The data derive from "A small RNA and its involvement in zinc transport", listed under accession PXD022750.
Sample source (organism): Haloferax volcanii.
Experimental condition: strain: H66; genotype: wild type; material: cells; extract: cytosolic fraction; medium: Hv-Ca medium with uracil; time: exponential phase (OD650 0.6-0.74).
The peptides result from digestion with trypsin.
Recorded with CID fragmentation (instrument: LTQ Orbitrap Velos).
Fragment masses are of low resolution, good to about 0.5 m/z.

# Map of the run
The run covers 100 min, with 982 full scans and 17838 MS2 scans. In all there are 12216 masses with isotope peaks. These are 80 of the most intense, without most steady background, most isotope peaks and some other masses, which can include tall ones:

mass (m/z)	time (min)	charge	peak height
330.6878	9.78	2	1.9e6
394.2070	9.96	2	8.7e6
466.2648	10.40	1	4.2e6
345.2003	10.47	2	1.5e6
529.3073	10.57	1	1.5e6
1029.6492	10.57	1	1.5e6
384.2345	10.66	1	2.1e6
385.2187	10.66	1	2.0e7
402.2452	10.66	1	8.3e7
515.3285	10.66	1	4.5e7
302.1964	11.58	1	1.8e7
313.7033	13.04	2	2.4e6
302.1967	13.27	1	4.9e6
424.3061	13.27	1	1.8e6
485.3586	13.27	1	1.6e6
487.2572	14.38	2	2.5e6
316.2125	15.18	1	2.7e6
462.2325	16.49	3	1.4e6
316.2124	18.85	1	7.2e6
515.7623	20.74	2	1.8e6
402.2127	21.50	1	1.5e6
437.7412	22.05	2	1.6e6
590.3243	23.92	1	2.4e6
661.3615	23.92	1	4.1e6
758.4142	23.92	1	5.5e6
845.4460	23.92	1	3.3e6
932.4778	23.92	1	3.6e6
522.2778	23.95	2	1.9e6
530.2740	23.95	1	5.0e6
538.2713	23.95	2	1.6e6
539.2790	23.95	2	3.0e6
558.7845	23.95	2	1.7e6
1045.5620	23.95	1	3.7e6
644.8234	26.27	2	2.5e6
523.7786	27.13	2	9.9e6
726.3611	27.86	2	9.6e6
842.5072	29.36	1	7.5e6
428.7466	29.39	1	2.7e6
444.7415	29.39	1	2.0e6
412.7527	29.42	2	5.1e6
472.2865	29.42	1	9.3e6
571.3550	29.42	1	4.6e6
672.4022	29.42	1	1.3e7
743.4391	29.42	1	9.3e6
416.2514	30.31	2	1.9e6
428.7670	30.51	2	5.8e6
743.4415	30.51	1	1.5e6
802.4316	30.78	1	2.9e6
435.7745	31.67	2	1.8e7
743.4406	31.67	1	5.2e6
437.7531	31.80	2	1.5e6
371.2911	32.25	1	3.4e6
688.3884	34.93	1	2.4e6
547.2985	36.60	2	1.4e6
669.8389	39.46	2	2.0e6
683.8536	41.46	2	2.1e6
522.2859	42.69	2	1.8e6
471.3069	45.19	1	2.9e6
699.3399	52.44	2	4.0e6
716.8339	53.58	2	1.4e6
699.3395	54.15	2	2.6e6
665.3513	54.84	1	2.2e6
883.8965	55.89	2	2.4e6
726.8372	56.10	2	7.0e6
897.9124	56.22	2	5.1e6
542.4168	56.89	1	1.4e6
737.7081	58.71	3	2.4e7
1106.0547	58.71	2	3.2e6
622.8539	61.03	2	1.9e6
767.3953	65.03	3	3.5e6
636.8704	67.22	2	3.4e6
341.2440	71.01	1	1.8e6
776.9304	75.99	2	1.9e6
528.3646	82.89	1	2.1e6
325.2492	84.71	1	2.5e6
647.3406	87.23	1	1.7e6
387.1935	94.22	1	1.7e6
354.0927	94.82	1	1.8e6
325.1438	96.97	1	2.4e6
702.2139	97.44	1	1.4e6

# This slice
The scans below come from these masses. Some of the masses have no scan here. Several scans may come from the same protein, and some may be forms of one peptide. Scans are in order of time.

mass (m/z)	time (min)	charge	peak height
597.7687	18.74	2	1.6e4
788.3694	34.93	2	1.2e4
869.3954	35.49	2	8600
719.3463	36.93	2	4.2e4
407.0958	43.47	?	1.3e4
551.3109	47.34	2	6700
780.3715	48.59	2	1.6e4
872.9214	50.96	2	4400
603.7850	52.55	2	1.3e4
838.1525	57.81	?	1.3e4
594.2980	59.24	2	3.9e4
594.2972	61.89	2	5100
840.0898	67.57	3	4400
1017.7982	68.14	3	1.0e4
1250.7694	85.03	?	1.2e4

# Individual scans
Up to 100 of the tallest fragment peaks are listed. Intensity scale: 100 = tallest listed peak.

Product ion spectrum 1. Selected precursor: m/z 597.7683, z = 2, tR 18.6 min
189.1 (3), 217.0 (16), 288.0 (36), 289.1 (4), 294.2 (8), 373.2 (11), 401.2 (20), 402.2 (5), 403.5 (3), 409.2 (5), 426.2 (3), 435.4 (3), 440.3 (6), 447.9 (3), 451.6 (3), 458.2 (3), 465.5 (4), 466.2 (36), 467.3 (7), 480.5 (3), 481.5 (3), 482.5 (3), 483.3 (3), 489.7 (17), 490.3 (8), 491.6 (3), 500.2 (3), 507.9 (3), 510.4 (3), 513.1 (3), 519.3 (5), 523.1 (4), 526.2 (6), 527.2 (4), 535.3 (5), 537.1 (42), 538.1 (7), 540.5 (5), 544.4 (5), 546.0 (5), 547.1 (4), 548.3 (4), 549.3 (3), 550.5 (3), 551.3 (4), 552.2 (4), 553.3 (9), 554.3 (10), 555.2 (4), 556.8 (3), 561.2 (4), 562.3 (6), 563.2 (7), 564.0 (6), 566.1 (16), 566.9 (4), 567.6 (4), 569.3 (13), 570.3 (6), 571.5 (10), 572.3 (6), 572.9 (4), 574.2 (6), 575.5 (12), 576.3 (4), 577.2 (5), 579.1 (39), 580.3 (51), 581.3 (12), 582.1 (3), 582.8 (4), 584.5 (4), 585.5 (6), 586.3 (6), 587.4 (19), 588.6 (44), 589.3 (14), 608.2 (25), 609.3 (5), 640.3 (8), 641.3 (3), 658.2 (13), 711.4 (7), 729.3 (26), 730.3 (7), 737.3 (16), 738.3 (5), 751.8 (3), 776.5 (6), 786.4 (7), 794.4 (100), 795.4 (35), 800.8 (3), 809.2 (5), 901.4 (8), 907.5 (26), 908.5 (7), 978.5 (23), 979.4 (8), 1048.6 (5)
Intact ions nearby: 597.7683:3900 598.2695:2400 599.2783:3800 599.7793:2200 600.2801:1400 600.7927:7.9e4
Peptide candidates:
  SEALGEAAGDM[Oxidation]K - confident, 99%
Protein: Citrate synthase (citZ, D4GS06)
Annotation:
| m/z | ion |
|---|---|
| 794.4 | y8 |
| 588.6 | precursor-H2O++ |
| 537.1 | y5 |
| 466.2 | y4 |
| 288.0 | b3 |
| 795.4 | y8 isotope |
| 729.3 | b8 |
| 907.5 | y9 |
| 608.2 | y6 |
| 978.5 | y10 |
| 401.2 | b4 |
| 587.4 | b6 |
| 489.7 | y10++ |
| 737.3 | y7 |
| 217.0 | b2 |
| 658.2 | b7 |
| 569.3 | b6-H2O |
| 373.2 | a4 |
| 554.3 | y11++ |
| 901.4 | b10 |
| 640.3 | b7-H2O |
| 979.4 | y10 isotope |
| 294.2 | y2 |
| 467.3 | y4 isotope |
| 538.1 | y5 isotope |
| 908.5 | y9 isotope |
| 786.4 | b9 |
| 711.4 | b8-H2O |
| 730.3 | b8 isotope |
| 570.3 | b6-H2O isotope |
| 440.3 | b5-H2O |
| 609.3 | y6 isotope |
| 409.2 | y3 |
| 402.2 | b4 isotope |
| 738.3 | y7 isotope |
| 189.1 | a2 |
| 458.2 | b5 |
| 641.3 | b7-H2O isotope |

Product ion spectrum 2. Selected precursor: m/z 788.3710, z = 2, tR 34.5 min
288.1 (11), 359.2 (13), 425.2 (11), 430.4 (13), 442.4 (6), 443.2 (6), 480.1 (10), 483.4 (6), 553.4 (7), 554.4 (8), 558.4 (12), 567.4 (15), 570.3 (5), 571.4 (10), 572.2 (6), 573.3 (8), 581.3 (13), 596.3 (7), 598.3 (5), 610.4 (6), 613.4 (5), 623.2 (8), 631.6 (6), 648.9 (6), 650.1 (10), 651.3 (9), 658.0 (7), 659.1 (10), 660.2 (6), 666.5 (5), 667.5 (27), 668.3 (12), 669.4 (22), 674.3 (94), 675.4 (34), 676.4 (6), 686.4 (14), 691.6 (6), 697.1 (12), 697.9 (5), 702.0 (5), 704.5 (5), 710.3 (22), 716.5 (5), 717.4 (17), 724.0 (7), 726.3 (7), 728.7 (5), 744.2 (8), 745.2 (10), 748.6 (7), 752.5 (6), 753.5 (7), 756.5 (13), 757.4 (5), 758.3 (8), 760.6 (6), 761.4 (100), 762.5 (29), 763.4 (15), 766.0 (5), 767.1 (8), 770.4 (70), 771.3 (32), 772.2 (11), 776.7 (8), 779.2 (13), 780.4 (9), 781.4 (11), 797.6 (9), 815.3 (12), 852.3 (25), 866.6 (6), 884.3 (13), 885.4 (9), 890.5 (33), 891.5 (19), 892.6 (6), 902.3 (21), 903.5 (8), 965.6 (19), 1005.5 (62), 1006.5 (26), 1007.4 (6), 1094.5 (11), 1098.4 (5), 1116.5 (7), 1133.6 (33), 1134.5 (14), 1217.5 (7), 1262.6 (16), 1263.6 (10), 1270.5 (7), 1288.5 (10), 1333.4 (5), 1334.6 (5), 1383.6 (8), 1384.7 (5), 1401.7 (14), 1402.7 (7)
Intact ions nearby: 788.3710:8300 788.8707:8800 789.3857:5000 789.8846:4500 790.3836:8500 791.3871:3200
Peptide candidates:
  ELAEQDESPM[Oxidation]AALR - confident, 99%
Protein: Citrate synthase (citZ, D4GS06)
Annotation:
| m/z | ion |
|---|---|
| 761.4 | y7 |
| 674.3 | y6 |
| 1005.5 | y9 |
| 675.4 | y6 isotope |
| 1133.6 | y10 |
| 890.5 | y8 |
| 762.5 | y7 isotope |
| 667.5 | y12++ |
| 1006.5 | y9 isotope |
| 669.4 | b6-NH3 |
| 902.3 | b8 |
| 891.5 | y8 isotope |
| 1262.6 | y11 |
| 567.4 | y10++ |
| 1134.5 | y10 isotope |
| 686.4 | b6 |
| 1401.7 | b13 |
| 359.2 | y3 |
| 430.4 | y4 |
| 815.3 | b7 |
| 425.2 | b4-H2O |
| 288.1 | y2 |
| 1263.6 | y11 isotope |
| 571.4 | b5 |
| 1288.5 | b12 |
| 1383.6 | b13-H2O |
| 724.0 | y13++ |
| 1402.7 | b13 isotope |
| 1217.5 | b11 |
| 553.4 | b5-H2O |
| 1116.5 | y10-NH3 |
| 1270.5 | b12-H2O |
| 443.2 | b4 |

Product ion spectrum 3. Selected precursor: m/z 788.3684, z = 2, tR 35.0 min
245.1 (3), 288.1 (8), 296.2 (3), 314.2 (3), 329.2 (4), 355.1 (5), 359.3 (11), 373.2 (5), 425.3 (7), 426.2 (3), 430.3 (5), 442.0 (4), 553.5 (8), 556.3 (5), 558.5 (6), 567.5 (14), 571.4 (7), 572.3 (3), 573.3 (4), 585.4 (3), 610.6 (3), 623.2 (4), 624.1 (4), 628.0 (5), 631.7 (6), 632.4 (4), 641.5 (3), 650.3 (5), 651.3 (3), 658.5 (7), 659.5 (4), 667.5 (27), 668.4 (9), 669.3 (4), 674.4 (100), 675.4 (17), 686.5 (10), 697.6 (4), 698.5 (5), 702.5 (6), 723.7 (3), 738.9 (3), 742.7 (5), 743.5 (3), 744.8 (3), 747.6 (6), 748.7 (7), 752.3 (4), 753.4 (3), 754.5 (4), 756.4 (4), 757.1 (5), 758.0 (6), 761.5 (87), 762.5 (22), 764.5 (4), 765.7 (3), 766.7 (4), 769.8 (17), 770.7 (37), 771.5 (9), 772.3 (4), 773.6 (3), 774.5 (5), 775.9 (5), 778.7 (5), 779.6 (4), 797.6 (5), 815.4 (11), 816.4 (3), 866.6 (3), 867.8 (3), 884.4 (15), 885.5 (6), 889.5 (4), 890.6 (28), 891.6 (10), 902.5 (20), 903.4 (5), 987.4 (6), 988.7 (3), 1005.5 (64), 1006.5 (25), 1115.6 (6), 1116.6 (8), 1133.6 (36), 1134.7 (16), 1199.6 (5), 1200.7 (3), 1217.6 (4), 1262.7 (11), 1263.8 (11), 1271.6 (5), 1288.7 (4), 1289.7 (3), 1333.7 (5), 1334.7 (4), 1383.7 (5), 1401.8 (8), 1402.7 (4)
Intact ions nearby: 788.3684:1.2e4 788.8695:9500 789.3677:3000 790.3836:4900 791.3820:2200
Same precursor as scan 2 and at about the same time. Shared peaks include scan 2's y6, y7, y8, y9, y10, y10++, y11 and y12++.
Peptide candidates:
  ELAEQDESPM[Oxidation]AALR - confident, 99%
Protein: Citrate synthase (citZ, D4GS06)
Annotation:
| m/z | ion |
|---|---|
| 674.4 | y6 |
| 761.5 | y7 |
| 1005.5 | y9 |
| 1133.6 | y10 |
| 890.6 | y8 |
| 667.5 | y12++ |
| 1006.5 | y9 isotope |
| 762.5 | y7 isotope |
| 902.5 | b8 |
| 675.4 | y6 isotope |
| 1134.7 | y10 isotope |
| 884.4 | b8-H2O |
| 567.5 | y10++ |
| 359.3 | y3 |
| 1262.7 | y11 |
| 815.4 | b7 |
| 1263.8 | y11 isotope |
| 686.5 | b6 |
| 891.6 | y8 isotope |
| 1401.8 | b13 |
| 288.1 | y2 |
| 1116.6 | y10-NH3 |
| 553.5 | b5-H2O |
| 571.4 | b5 |
| 425.3 | b4-H2O |
| 1115.6 | y10-H2O |
| 430.3 | y4 |
| 1333.7 | y12 |
| 1383.7 | b13-H2O |
| 903.4 | b8 isotope |
| 1199.6 | b11-H2O |
| 1271.6 | b12-NH3 |
| 1402.7 | b13 isotope |
| 1334.7 | y12 isotope |
| 1217.6 | b11 |
| 1288.7 | b12 |
| 816.4 | b7 isotope |
| 1289.7 | b12 isotope |
| 296.2 | b3-H2O |
| 314.2 | b3 |
| 572.3 | b5 isotope |

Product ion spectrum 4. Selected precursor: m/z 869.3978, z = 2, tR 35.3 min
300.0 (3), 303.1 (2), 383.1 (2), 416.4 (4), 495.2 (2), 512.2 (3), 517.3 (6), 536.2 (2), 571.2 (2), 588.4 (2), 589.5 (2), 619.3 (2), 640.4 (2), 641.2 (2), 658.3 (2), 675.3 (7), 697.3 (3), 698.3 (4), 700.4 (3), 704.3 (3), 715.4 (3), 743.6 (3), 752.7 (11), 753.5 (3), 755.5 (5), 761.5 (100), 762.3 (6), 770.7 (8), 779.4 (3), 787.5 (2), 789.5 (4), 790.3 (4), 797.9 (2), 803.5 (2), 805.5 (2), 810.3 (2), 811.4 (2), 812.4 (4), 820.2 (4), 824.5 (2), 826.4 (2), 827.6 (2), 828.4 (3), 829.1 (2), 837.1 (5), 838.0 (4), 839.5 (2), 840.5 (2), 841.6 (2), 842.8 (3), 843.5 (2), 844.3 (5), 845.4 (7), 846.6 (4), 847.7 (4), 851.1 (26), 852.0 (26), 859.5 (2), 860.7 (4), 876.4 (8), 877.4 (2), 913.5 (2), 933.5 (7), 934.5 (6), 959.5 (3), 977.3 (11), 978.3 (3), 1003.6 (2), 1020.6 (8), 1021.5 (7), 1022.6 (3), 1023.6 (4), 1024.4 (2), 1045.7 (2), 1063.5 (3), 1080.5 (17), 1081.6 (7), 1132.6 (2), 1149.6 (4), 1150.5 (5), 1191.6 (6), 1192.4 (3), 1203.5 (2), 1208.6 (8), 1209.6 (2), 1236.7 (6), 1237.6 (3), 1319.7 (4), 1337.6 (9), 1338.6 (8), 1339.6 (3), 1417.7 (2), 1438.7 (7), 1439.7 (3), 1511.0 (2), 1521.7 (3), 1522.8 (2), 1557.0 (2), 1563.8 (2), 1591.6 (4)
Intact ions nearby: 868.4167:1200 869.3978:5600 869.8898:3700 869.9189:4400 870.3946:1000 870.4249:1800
Peptide candidates:
  NNATEQGFDGPAM[Oxidation]EIK - fairly confident, 90%
Protein: Large ribosomal subunit protein uL22 (rpl22, A0A558GB36)
Annotation:
| m/z | ion |
|---|---|
| 761.5 | y7 |
| 1080.5 | y10 |
| 977.3 | b9 |
| 1337.6 | y12 |
| 1338.6 | y12 isotope |
| 876.4 | y8 |
| 1208.6 | y11 |
| 1081.6 | y10 isotope |
| 1438.7 | y13 |
| 845.4 | b8-NH3 |
| 762.3 | y7 isotope |
| 1191.6 | y11-NH3 |
| 844.3 | b8-H2O |
| 1023.6 | y9 |
| 1591.6 | b15 |
| 812.4 | y15++ |
| 1319.7 | y12-H2O |
| 698.3 | b7-NH3 |
| 704.3 | y6 |
| 1439.7 | y13 isotope |
| 1063.5 | y10-NH3 |
| 978.3 | b9 isotope |
| 697.3 | b7-H2O |
| 959.5 | b9-H2O |
| 1192.4 | y11-NH3 isotope |
| 512.2 | b5-H2O |
| 715.4 | b7 |
| 658.3 | b6 |
| 536.2 | y4 |
| 641.2 | b6-NH3 |
| 1209.6 | y11 isotope |
| 877.4 | y8 isotope |
| 1024.4 | y9 isotope |

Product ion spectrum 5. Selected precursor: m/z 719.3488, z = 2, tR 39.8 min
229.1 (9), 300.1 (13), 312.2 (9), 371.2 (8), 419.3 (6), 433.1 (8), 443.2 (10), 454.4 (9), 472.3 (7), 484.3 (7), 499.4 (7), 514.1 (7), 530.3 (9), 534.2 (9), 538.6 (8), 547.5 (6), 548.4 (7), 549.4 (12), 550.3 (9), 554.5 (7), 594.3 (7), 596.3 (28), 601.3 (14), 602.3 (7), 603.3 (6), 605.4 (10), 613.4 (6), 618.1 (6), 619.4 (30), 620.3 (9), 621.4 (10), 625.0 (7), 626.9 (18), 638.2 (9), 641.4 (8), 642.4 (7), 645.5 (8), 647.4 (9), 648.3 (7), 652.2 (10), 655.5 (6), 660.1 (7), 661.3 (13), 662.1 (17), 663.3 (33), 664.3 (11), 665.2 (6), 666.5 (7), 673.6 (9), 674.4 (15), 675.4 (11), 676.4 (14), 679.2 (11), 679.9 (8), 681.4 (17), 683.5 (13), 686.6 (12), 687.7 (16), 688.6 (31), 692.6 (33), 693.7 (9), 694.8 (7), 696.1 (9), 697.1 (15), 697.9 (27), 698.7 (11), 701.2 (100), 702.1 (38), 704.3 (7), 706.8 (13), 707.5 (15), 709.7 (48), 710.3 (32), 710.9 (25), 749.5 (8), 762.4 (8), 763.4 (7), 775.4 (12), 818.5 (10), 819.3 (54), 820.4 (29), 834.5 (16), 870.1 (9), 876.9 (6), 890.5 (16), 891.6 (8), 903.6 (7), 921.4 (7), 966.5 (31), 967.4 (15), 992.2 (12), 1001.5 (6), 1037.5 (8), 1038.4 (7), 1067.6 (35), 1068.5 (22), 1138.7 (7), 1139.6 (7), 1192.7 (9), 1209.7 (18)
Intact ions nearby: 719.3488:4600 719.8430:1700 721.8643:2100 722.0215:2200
Peptide candidates: no reliable match

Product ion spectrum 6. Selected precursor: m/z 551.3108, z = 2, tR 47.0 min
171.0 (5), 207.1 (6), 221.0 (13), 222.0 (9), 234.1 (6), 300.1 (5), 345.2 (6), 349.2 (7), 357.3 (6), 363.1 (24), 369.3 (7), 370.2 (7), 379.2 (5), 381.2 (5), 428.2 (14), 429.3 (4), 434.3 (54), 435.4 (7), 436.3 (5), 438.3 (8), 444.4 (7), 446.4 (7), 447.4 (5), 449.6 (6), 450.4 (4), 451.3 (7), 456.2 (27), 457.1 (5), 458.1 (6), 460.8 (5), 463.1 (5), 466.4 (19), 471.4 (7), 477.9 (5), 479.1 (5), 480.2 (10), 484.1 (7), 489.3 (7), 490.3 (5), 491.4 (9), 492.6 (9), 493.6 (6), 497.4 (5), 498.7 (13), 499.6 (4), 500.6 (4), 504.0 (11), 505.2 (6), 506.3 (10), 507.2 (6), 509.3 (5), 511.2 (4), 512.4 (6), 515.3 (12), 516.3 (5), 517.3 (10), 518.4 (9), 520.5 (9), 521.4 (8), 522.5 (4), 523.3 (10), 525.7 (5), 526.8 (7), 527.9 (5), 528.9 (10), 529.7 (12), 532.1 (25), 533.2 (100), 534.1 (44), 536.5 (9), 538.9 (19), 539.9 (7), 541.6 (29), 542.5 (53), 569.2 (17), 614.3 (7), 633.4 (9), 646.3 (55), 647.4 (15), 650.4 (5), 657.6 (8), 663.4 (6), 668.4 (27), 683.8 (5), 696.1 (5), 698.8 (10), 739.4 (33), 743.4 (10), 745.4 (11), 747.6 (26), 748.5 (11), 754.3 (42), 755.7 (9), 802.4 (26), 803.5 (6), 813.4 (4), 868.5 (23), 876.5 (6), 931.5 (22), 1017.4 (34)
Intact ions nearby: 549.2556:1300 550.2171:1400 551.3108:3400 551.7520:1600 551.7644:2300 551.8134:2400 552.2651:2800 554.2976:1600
Peptide candidates:
  GLEGVLVAESK - confident, 99%
Protein: Citrate synthase (citZ, D4GS06)
Annotation:
| m/z | ion |
|---|---|
| 533.2 | y5 |
| 646.3 | y6 |
| 434.3 | y4 |
| 542.5 | precursor-H2O++ |
| 534.1 | y5 isotope |
| 739.4 | b8 |
| 456.2 | b5 |
| 668.4 | b7 |
| 802.4 | y8 |
| 363.1 | y3 |
| 868.5 | b9 |
| 931.5 | y9 |
| 466.4 | y9++ |
| 569.2 | b6 |
| 647.4 | y6 isotope |
| 428.2 | a5 |
| 745.4 | y7 |
| 438.3 | b5-H2O |
| 435.4 | y4 isotope |
| 345.2 | y3-H2O |
| 234.1 | y2 |
| 803.5 | y8 isotope |
| 357.3 | b4 |
| 457.1 | b5 isotope |
| 300.1 | b3 |
| 650.4 | b7-H2O |
| 171.0 | b2 |

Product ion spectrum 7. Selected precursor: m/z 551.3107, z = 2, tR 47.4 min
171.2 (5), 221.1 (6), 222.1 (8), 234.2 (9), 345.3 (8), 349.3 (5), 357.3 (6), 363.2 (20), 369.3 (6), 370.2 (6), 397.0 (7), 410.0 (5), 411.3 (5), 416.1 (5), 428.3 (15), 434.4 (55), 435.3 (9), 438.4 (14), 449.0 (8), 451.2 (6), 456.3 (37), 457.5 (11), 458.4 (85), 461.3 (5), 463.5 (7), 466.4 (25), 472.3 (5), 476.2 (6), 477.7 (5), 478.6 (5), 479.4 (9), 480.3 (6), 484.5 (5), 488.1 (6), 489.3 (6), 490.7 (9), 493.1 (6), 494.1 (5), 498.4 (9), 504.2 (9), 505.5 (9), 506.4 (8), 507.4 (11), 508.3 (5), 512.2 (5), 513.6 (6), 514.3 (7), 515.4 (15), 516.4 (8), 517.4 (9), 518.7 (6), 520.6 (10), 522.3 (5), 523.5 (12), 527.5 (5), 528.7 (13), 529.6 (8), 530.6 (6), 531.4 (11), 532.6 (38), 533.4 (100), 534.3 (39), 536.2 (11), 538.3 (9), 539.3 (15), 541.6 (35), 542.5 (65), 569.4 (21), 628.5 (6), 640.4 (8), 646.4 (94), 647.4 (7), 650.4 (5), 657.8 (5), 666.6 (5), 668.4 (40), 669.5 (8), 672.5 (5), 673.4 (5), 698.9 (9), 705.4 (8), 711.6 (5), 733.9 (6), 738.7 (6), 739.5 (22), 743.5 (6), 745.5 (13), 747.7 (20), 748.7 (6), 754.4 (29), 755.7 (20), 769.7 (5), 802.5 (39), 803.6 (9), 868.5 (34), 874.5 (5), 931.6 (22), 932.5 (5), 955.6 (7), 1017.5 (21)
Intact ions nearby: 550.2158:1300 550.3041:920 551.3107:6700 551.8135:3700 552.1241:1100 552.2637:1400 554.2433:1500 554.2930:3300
The same precursor as scan 6 and at about the same time. Recurring here: scan 6's y3, y4, y5, y6, y7, y8, y9 and y9++.
Peptide candidates:
  GLEGVLVAESK - confident, 99%
Protein: Citrate synthase (citZ, D4GS06)
Annotation:
| m/z | ion |
|---|---|
| 533.4 | y5 |
| 646.4 | y6 |
| 542.5 | precursor-H2O++ |
| 434.4 | y4 |
| 668.4 | b7 |
| 534.3 | y5 isotope |
| 802.5 | y8 |
| 456.3 | b5 |
| 868.5 | b9 |
| 466.4 | y9++ |
| 739.5 | b8 |
| 931.6 | y9 |
| 569.4 | b6 |
| 363.2 | y3 |
| 428.3 | a5 |
| 438.4 | b5-H2O |
| 745.5 | y7 |
| 457.5 | b5 isotope |
| 234.2 | y2 |
| 803.6 | y8 isotope |
| 435.3 | y4 isotope |
| 669.5 | b7 isotope |
| 647.4 | y6 isotope |
| 955.6 | b10 |
| 357.3 | b4 |
| 932.5 | y9 isotope |
| 171.2 | b2 |
| 650.4 | b7-H2O |

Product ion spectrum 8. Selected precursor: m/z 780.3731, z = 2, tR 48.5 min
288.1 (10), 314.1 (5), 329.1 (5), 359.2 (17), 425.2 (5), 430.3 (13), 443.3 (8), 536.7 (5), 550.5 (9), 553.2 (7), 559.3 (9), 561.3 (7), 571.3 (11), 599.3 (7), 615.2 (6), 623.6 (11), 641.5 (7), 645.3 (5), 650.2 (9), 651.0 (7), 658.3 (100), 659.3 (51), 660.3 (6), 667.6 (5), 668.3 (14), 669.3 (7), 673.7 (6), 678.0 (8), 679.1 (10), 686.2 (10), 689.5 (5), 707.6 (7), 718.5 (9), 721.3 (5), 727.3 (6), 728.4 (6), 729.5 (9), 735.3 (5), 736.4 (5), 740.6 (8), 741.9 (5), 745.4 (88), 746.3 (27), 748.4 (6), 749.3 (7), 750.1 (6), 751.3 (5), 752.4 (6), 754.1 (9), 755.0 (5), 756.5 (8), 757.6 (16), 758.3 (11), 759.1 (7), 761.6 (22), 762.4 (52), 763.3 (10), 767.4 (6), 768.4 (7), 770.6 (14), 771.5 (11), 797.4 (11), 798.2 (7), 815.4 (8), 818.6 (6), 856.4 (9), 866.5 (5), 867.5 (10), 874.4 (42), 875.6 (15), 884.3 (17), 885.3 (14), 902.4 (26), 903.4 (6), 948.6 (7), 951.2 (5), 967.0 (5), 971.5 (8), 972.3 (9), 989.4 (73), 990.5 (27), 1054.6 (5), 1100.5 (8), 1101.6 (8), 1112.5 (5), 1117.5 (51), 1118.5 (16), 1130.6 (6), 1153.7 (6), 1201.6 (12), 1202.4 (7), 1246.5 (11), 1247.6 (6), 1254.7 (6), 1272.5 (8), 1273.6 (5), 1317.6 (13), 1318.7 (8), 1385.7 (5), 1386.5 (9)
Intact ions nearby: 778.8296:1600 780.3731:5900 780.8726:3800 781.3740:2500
Compared with scan 3, the neutral mass is about 15.99 Da lighter. The peaks in common include scan 3's b3, b5, b6, b7, b8, y2, y3 and y4. Moved by the same mass: scan 3's b11 to 1201.6, b12 to 1272.5, b13 to 1385.7, y6 to 658.3, y7 to 745.4.
Peptide candidates:
  ELAEQDESPMAALR - confident, 99%
Protein: Citrate synthase (citZ, D4GS06)
Annotation:
| m/z | ion |
|---|---|
| 658.3 | y6 |
| 745.4 | y7 |
| 989.4 | y9 |
| 659.3 | y6 isotope |
| 1117.5 | y10 |
| 874.4 | y8 |
| 746.3 | y7 isotope |
| 990.5 | y9 isotope |
| 902.4 | b8 |
| 884.3 | b8-H2O |
| 359.2 | y3 |
| 1118.5 | y10 isotope |
| 875.6 | y8 isotope |
| 668.3 | b6-H2O |
| 1317.6 | y12 |
| 430.3 | y4 |
| 1201.6 | b11 |
| 1246.5 | y11 |
| 797.4 | b7-H2O |
| 571.3 | b5 |
| 288.1 | y2 |
| 686.2 | b6 |
| 856.4 | y8-H2O |
| 559.3 | y10++ |
| 815.4 | b7 |
| 1272.5 | b12 |
| 1100.5 | y10-NH3 |
| 1318.7 | y12 isotope |
| 1202.4 | b11 isotope |
| 561.3 | y5 |
| 553.2 | b5-H2O |
| 1247.6 | y11 isotope |
| 903.4 | b8 isotope |
| 1130.6 | b10 |
| 728.4 | y7-NH3 |
| 727.3 | y7-H2O |
| 1112.5 | b10-H2O |
| 1385.7 | b13 |
| 425.2 | b4-H2O |
| 1273.6 | b12 isotope |
| 314.1 | b3 |

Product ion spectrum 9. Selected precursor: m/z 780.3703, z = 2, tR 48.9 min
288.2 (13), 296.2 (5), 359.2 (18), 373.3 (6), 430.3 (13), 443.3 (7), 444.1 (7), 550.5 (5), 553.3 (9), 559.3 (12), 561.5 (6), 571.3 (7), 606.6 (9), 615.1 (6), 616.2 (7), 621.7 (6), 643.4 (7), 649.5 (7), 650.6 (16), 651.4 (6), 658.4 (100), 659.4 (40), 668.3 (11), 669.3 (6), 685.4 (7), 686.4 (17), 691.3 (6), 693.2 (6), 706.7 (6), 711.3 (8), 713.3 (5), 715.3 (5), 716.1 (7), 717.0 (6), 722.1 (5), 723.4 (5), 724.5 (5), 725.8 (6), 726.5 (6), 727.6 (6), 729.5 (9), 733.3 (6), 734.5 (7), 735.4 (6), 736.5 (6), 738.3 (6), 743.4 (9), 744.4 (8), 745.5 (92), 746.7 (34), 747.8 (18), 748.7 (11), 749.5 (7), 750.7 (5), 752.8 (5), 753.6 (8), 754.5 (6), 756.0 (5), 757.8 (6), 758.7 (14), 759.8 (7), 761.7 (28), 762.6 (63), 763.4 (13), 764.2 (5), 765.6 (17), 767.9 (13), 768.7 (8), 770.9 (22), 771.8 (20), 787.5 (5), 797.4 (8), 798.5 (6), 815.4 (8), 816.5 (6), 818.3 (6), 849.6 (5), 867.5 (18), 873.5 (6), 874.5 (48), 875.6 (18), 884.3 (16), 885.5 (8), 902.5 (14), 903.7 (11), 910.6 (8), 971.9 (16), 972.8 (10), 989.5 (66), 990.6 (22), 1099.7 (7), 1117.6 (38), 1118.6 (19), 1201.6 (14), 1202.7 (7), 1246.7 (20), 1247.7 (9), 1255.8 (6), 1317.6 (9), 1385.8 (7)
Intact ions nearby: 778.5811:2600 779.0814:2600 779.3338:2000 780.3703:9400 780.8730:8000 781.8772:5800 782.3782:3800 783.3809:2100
The same precursor as scan 8 and at about the same time. The peaks in common include scan 8's y6, y7, y8, y9, y10, y10++, y11 and y12.
Peptide candidates:
  ELAEQDESPMAALR - confident, 99%
Protein: Citrate synthase (citZ, D4GS06)
Annotation:
| m/z | ion |
|---|---|
| 658.4 | y6 |
| 745.5 | y7 |
| 989.5 | y9 |
| 874.5 | y8 |
| 659.4 | y6 isotope |
| 1117.6 | y10 |
| 746.7 | y7 isotope |
| 990.6 | y9 isotope |
| 1246.7 | y11 |
| 1118.6 | y10 isotope |
| 875.6 | y8 isotope |
| 359.2 | y3 |
| 686.4 | b6 |
| 884.3 | b8-H2O |
| 650.6 | y12-H2O++ |
| 902.5 | b8 |
| 1201.6 | b11 |
| 430.3 | y4 |
| 288.2 | y2 |
| 559.3 | y10++ |
| 668.3 | b6-H2O |
| 1247.7 | y11 isotope |
| 1317.6 | y12 |
| 553.3 | b5-H2O |
| 797.4 | b7-H2O |
| 815.4 | b7 |
| 443.3 | b4 |
| 1202.7 | b11 isotope |
| 571.3 | b5 |
| 1385.8 | b13 |
| 561.5 | y5 |
| 373.3 | y7++ |
| 296.2 | b3-H2O |

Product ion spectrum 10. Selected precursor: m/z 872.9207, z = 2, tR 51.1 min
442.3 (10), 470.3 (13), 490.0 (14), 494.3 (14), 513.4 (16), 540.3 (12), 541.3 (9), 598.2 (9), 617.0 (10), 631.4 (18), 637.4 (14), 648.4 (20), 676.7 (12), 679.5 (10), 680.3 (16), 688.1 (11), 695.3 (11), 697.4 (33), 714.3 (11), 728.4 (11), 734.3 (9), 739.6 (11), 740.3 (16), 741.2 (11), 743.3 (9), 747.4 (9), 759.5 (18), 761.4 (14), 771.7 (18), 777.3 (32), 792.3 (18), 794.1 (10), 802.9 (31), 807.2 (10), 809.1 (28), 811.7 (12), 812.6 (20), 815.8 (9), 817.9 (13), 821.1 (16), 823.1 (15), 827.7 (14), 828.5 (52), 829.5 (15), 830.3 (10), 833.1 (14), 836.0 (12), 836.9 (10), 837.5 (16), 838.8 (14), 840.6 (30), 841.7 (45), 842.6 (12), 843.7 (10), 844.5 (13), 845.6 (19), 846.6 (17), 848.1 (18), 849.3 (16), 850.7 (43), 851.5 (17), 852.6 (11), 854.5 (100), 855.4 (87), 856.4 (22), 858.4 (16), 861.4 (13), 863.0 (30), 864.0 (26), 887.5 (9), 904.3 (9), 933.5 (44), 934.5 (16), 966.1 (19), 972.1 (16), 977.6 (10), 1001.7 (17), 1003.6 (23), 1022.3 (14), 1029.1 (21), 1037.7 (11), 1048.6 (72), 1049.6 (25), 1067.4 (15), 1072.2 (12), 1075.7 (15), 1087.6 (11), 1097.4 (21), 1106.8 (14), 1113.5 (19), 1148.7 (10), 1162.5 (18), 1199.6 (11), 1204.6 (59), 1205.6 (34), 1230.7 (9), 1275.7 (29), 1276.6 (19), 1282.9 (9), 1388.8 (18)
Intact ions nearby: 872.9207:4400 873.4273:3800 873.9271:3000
Peptide candidates:
  VADALAGVDGVEDATADR - confident, 99%
Protein: Heavy-metal-associated domain-containing protein (JK351_17130, A0A8T5C4D0)
Annotation:
| m/z | ion |
|---|---|
| 1048.6 | y10 |
| 1204.6 | y12 |
| 933.5 | y9 |
| 1205.6 | y12 isotope |
| 697.4 | b8 |
| 777.3 | y7 |
| 1275.7 | y13 |
| 1049.6 | y10 isotope |
| 648.4 | y6 |
| 812.6 | b9 |
| 1276.6 | y13 isotope |
| 1388.8 | y14 |
| 934.5 | y9 isotope |
| 513.4 | a6 |
| 470.3 | b5 |
| 442.3 | a5 |
| 679.5 | b8-H2O |
| 598.2 | b7 |

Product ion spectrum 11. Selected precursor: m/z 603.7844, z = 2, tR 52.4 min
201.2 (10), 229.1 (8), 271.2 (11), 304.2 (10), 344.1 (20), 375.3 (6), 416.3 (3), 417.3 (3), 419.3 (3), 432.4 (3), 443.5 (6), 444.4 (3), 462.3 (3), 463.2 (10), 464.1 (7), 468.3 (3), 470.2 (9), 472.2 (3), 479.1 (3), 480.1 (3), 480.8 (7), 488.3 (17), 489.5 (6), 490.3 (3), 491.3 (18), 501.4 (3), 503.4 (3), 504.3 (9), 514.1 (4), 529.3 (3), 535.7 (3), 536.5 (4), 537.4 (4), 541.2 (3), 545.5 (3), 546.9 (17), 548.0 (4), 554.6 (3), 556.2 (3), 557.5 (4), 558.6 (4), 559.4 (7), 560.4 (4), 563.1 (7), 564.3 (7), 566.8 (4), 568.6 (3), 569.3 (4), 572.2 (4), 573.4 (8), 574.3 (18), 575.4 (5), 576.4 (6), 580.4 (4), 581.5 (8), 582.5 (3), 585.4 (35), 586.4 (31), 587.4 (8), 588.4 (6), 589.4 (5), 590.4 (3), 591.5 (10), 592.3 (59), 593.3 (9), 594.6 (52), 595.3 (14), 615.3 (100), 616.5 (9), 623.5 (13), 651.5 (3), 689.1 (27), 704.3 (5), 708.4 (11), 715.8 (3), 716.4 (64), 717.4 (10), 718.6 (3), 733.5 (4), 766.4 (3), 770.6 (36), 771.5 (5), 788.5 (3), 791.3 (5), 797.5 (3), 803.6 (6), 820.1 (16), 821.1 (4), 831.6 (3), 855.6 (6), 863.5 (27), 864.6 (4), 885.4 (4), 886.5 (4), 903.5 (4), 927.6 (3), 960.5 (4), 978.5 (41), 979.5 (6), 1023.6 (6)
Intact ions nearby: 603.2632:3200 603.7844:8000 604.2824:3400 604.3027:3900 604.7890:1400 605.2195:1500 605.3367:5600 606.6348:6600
Peptide candidates:
  DLDFTPVDER - confident, 99%
Protein: Citrate synthase (citZ, D4GS06)
Annotation:
| m/z | ion |
|---|---|
| 615.3 | y5 |
| 716.4 | y6 |
| 592.3 | b5 |
| 594.6 | precursor-H2O++ |
| 978.5 | y8 |
| 863.5 | y7 |
| 344.1 | b3 |
| 574.3 | b5-H2O |
| 491.3 | b4 |
| 304.2 | y2 |
| 717.4 | y6 isotope |
| 463.2 | a4 |
| 201.2 | a2 |
| 616.5 | y5 isotope |
| 593.3 | b5 isotope |
| 229.1 | b2 |
| 979.5 | y8 isotope |
| 575.4 | b5-H2O isotope |
| 960.5 | y8-H2O |
| 903.5 | b8 |
| 864.6 | y7 isotope |
| 419.3 | y3 |

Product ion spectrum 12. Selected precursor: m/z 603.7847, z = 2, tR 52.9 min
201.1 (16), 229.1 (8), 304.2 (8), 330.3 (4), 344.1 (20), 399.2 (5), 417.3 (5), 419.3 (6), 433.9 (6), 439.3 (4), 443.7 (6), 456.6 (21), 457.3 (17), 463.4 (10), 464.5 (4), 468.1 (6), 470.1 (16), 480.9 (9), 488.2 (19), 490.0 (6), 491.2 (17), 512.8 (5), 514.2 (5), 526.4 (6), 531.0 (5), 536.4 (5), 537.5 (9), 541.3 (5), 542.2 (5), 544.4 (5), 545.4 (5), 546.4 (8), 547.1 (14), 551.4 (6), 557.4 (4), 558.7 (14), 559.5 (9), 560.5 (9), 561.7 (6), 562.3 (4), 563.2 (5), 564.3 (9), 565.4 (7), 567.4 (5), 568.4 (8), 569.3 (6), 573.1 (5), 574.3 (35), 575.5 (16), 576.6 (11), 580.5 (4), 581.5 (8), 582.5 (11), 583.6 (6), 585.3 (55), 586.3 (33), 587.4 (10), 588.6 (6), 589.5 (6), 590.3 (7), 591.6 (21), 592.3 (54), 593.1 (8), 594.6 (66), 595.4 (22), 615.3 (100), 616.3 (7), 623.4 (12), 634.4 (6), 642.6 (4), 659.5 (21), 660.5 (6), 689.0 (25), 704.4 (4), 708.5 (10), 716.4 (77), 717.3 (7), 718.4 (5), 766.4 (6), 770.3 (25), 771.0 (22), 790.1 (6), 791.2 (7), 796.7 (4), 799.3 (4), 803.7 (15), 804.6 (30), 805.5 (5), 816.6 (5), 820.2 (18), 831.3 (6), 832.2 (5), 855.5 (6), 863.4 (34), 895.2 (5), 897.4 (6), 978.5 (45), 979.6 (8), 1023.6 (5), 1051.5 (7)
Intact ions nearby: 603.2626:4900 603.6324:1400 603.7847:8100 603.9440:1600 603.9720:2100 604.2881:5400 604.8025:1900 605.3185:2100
The same precursor as scan 11 and at about the same time. Recurring here: that scan's b4, b5, y2, y3, y5, y6, y7 and y8.
Peptide candidates:
  DLDFTPVDER - confident, 99%
Protein: Citrate synthase (citZ, D4GS06)
Annotation:
| m/z | ion |
|---|---|
| 615.3 | y5 |
| 716.4 | y6 |
| 594.6 | precursor-H2O++ |
| 592.3 | b5 |
| 978.5 | y8 |
| 574.3 | b5-H2O |
| 863.4 | y7 |
| 770.3 | b7-H2O |
| 344.1 | b3 |
| 491.2 | b4 |
| 201.1 | a2 |
| 564.3 | a5 |
| 537.5 | y9-H2O++ |
| 546.4 | y9++ |
| 593.1 | b5 isotope |
| 229.1 | b2 |
| 979.6 | y8 isotope |
| 304.2 | y2 |
| 616.3 | y5 isotope |
| 717.3 | y6 isotope |
| 419.3 | y3 |

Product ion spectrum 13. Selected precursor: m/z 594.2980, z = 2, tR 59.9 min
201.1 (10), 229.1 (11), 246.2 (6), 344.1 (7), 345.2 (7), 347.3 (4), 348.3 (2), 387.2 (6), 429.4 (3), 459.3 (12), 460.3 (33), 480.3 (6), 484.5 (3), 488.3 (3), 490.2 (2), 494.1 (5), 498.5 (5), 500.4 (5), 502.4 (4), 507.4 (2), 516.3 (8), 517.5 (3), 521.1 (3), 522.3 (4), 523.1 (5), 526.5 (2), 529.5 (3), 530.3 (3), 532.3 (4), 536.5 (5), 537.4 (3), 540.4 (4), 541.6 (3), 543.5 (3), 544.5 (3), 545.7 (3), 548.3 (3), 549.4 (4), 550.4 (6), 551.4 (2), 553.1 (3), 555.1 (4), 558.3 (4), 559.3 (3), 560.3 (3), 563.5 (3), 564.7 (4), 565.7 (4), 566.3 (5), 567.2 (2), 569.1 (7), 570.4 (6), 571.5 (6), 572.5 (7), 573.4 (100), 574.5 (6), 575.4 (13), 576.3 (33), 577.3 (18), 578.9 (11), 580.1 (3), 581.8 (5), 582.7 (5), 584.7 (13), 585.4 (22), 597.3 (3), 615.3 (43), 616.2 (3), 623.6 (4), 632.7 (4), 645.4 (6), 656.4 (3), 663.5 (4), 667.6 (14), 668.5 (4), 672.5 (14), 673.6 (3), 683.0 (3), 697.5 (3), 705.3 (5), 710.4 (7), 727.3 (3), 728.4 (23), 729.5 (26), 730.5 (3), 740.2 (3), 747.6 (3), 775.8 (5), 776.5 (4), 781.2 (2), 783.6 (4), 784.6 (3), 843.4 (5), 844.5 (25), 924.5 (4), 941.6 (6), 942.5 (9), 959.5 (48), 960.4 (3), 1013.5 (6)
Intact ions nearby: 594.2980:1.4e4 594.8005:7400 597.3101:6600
Peptide candidates:
  DLDDGVLDVAR - confident, 99%
Protein: Citrate synthase (citZ, D4GS06)
Annotation:
| m/z | ion |
|---|---|
| 573.4 | y5 |
| 959.5 | y9 |
| 615.3 | b6 |
| 460.3 | y4 |
| 729.5 | y7 |
| 844.5 | y8 |
| 728.4 | b7 |
| 585.4 | precursor-H2O++ |
| 672.5 | y6 |
| 459.3 | b4 |
| 229.1 | b2 |
| 201.1 | a2 |
| 942.5 | b9 or y9-NH3 |
| 516.3 | b5 |
| 345.2 | y3 |
| 344.1 | b3 |
| 710.4 | b7-H2O |
| 246.2 | y2 |
| 574.5 | y5 isotope |
| 1013.5 | b10 |
| 843.4 | b8 |
| 924.5 | b9-H2O |
| 616.2 | b6 isotope |
| 597.3 | b6-H2O |
| 673.6 | y6 isotope |
| 730.5 | y7 isotope |
| 960.4 | y9 isotope |

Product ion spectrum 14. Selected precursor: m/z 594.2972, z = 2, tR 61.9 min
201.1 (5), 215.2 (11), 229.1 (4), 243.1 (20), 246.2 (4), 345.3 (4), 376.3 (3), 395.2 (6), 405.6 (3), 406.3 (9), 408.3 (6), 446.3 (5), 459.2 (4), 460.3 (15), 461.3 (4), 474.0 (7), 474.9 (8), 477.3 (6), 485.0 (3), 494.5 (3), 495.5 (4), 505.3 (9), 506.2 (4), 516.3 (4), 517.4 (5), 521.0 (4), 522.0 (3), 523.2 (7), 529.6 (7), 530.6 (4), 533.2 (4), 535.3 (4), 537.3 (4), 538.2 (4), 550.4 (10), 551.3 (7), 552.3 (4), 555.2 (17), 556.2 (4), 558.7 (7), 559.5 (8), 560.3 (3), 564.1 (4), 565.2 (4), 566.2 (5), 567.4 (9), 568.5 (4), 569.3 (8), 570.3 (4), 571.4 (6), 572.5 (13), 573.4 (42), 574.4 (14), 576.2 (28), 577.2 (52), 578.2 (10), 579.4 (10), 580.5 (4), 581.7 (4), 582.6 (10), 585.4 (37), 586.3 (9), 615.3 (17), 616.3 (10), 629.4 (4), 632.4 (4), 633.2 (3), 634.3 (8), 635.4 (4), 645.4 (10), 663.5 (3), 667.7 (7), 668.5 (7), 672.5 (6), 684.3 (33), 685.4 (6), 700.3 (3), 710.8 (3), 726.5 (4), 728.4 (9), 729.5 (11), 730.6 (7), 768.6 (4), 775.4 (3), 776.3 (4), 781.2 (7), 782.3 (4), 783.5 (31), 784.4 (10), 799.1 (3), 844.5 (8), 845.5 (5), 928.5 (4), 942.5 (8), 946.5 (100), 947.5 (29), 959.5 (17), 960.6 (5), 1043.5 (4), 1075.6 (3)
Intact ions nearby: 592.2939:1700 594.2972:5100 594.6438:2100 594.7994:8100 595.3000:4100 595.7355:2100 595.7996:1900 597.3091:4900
The same precursor as scan 13, but 2 min later. Recurring here: that scan's y2, y3, y4, y5, y6, y7, y8 and y9.
Peptide candidates:
  DLDDGVLDVAR - confident, 99%
Protein: Citrate synthase (citZ, D4GS06)
Annotation:
| m/z | ion |
|---|---|
| 573.4 | y5 |
| 585.4 | precursor-H2O++ |
| 615.3 | b6 |
| 959.5 | y9 |
| 460.3 | y4 |
| 574.4 | y5 isotope |
| 729.5 | y7 |
| 728.4 | b7 |
| 844.5 | y8 |
| 672.5 | y6 |
| 960.6 | y9 isotope |
| 845.5 | y8 isotope |
| 201.1 | a2 |
| 516.3 | b5 |
| 246.2 | y2 |
| 459.2 | b4 |
| 461.3 | y4 isotope |
| 345.3 | y3 |

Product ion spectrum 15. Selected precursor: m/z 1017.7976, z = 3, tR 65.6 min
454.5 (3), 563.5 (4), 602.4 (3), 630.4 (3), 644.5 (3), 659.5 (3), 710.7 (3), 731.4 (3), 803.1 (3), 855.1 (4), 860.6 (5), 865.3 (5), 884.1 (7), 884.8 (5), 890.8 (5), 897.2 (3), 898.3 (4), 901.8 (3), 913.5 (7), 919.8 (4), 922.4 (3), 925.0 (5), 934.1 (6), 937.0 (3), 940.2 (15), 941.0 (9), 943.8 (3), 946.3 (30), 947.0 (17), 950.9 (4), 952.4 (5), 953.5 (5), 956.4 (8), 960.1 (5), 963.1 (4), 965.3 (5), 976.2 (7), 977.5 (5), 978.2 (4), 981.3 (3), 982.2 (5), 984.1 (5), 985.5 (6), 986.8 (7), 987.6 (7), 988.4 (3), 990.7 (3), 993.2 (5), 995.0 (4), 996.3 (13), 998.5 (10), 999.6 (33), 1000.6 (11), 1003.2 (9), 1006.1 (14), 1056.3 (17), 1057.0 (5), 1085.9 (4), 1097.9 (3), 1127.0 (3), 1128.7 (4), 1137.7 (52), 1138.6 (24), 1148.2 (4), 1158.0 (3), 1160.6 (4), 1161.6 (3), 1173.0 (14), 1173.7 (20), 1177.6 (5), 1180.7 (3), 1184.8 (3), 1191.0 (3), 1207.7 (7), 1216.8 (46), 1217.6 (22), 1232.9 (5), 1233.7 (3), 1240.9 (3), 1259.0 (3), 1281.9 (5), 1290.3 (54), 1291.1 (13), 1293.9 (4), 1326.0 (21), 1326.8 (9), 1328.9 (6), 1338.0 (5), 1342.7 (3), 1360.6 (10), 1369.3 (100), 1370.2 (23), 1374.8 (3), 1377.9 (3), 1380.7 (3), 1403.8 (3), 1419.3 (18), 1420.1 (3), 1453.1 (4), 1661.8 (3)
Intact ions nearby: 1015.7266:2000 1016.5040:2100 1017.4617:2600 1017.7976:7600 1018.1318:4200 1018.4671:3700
Peptide candidates:
  TLVSAM[Oxidation]SAYDESADFEDVTDREVNLEK picked at isotope +1 - fairly confident, 90%
  TLVSAM[Oxidation]SAYDESADFEDVTDREVN[Deamidated]LEK - doubtful, 10%
The 1 Da shift has two readings: isotope or deamidation.
Protein: Citrate synthase (citZ, D4GS06)
Annotation, assuming the first:
| m/z | ion |
|---|---|
| 1369.3 | y24++ |
| 1290.3 | y22++ |
| 1137.7 | y19++ |
| 1216.8 | y21++ |
| 946.3 | y25+++ |
| 1326.0 | y23++ |
| 1056.3 | y18++ |
| 940.2 | b9 or y25-H2O+++ |
| 1173.0 | y20++ |
| 1360.6 | y24-NH3++ or y24-H2O++ |
| 998.5 | y17++ |
| 934.1 | y16++ |
| 1160.6 | b21++ |
| 602.4 | y5 |
| 922.4 | b9-H2O |
| 731.4 | y6 |
| 1342.7 | b13 |

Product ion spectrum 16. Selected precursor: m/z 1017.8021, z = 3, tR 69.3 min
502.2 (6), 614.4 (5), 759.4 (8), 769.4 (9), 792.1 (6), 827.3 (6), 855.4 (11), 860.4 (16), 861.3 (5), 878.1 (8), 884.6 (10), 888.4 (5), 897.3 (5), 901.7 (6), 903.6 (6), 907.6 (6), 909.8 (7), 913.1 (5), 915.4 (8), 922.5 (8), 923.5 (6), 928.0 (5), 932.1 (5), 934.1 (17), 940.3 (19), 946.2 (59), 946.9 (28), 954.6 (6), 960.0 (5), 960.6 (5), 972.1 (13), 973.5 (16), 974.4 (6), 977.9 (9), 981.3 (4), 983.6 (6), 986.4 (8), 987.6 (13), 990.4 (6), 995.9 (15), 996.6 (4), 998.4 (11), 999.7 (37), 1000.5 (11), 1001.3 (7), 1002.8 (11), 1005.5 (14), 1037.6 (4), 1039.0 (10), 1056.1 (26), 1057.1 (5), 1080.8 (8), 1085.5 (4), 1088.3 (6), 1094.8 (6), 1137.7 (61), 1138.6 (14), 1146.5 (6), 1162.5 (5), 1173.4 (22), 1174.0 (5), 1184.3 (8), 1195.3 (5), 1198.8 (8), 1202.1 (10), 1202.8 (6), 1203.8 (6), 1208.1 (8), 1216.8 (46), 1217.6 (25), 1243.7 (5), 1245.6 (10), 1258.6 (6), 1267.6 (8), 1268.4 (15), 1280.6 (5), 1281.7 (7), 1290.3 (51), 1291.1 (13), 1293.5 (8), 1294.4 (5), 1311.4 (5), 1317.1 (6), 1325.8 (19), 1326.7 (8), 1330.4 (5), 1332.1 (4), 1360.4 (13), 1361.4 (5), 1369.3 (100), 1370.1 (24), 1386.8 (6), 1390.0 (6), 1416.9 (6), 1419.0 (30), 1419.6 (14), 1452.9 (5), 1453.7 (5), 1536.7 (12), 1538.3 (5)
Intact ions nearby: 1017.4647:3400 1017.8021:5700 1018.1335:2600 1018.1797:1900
Peptide candidates:
  TLVSAM[Oxidation]SAYDESADFEDVTDREVNLEK picked at isotope +1 - leaning, 70%
  TLVSSMSAYDESADFEDVTDREVNLEK picked at isotope +1 - doubtful, 20%
Different peptides fit this precursor.
Protein: Citrate synthase (citZ, D4GS06), if the peptide is right
Annotation, assuming the first:
| m/z | ion |
|---|---|
| 1369.3 | y24++ |
| 1137.7 | y19++ |
| 946.2 | y25+++ |
| 1290.3 | y22++ |
| 1216.8 | y21++ |
| 1419.0 | y25++ |
| 1056.1 | y18++ |
| 1173.4 | y20++ |
| 1325.8 | y23++ |
| 940.3 | b9 |
| 934.1 | y16++ |
| 860.4 | y22+++ |
| 855.4 | y14++ |
| 1002.8 | y8 |
| 998.4 | y17++ |
| 922.5 | b9-H2O |
| 1202.8 | y10 |
| 1203.8 | y10 isotope |
| 923.5 | b9-H2O isotope |
| 1085.5 | y9-H2O |

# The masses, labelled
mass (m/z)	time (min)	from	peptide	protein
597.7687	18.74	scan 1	SEALGEAAGDM[Oxidation]K	citZ
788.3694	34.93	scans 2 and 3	ELAEQDESPM[Oxidation]AALR	citZ
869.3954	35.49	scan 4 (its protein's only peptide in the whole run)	NNATEQGFDGPAM[Oxidation]EIK	rpl22 (rests on one peptide)
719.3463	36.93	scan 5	unlabelled	-
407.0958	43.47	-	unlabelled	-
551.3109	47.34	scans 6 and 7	GLEGVLVAESK	citZ
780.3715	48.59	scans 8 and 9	ELAEQDESPMAALR	citZ
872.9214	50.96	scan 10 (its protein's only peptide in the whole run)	VADALAGVDGVEDATADR	Heavy-metal-associated domain-containing protein (A0A8T5C4D0) (rests on one peptide)
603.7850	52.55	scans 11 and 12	DLDFTPVDER	citZ
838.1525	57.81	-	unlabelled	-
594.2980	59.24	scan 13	DLDDGVLDVAR	citZ
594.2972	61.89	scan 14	DLDDGVLDVAR	citZ
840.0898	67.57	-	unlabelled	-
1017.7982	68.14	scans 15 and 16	TLVSAM[Oxidation]SAYDESADFEDVTDREVNLEK picked at isotope +1	citZ
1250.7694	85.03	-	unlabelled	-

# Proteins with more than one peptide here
- Scans 1, 2, 3, 6, 7, 8, 9, 11, 12, 13, 14 and 15: 6 peptides of Citrate synthase (citZ, D4GS06). These scans cover residues 8-18, 75-126, 282-293 and 370-379 of its 379 residues. Scan 16 may belong here too.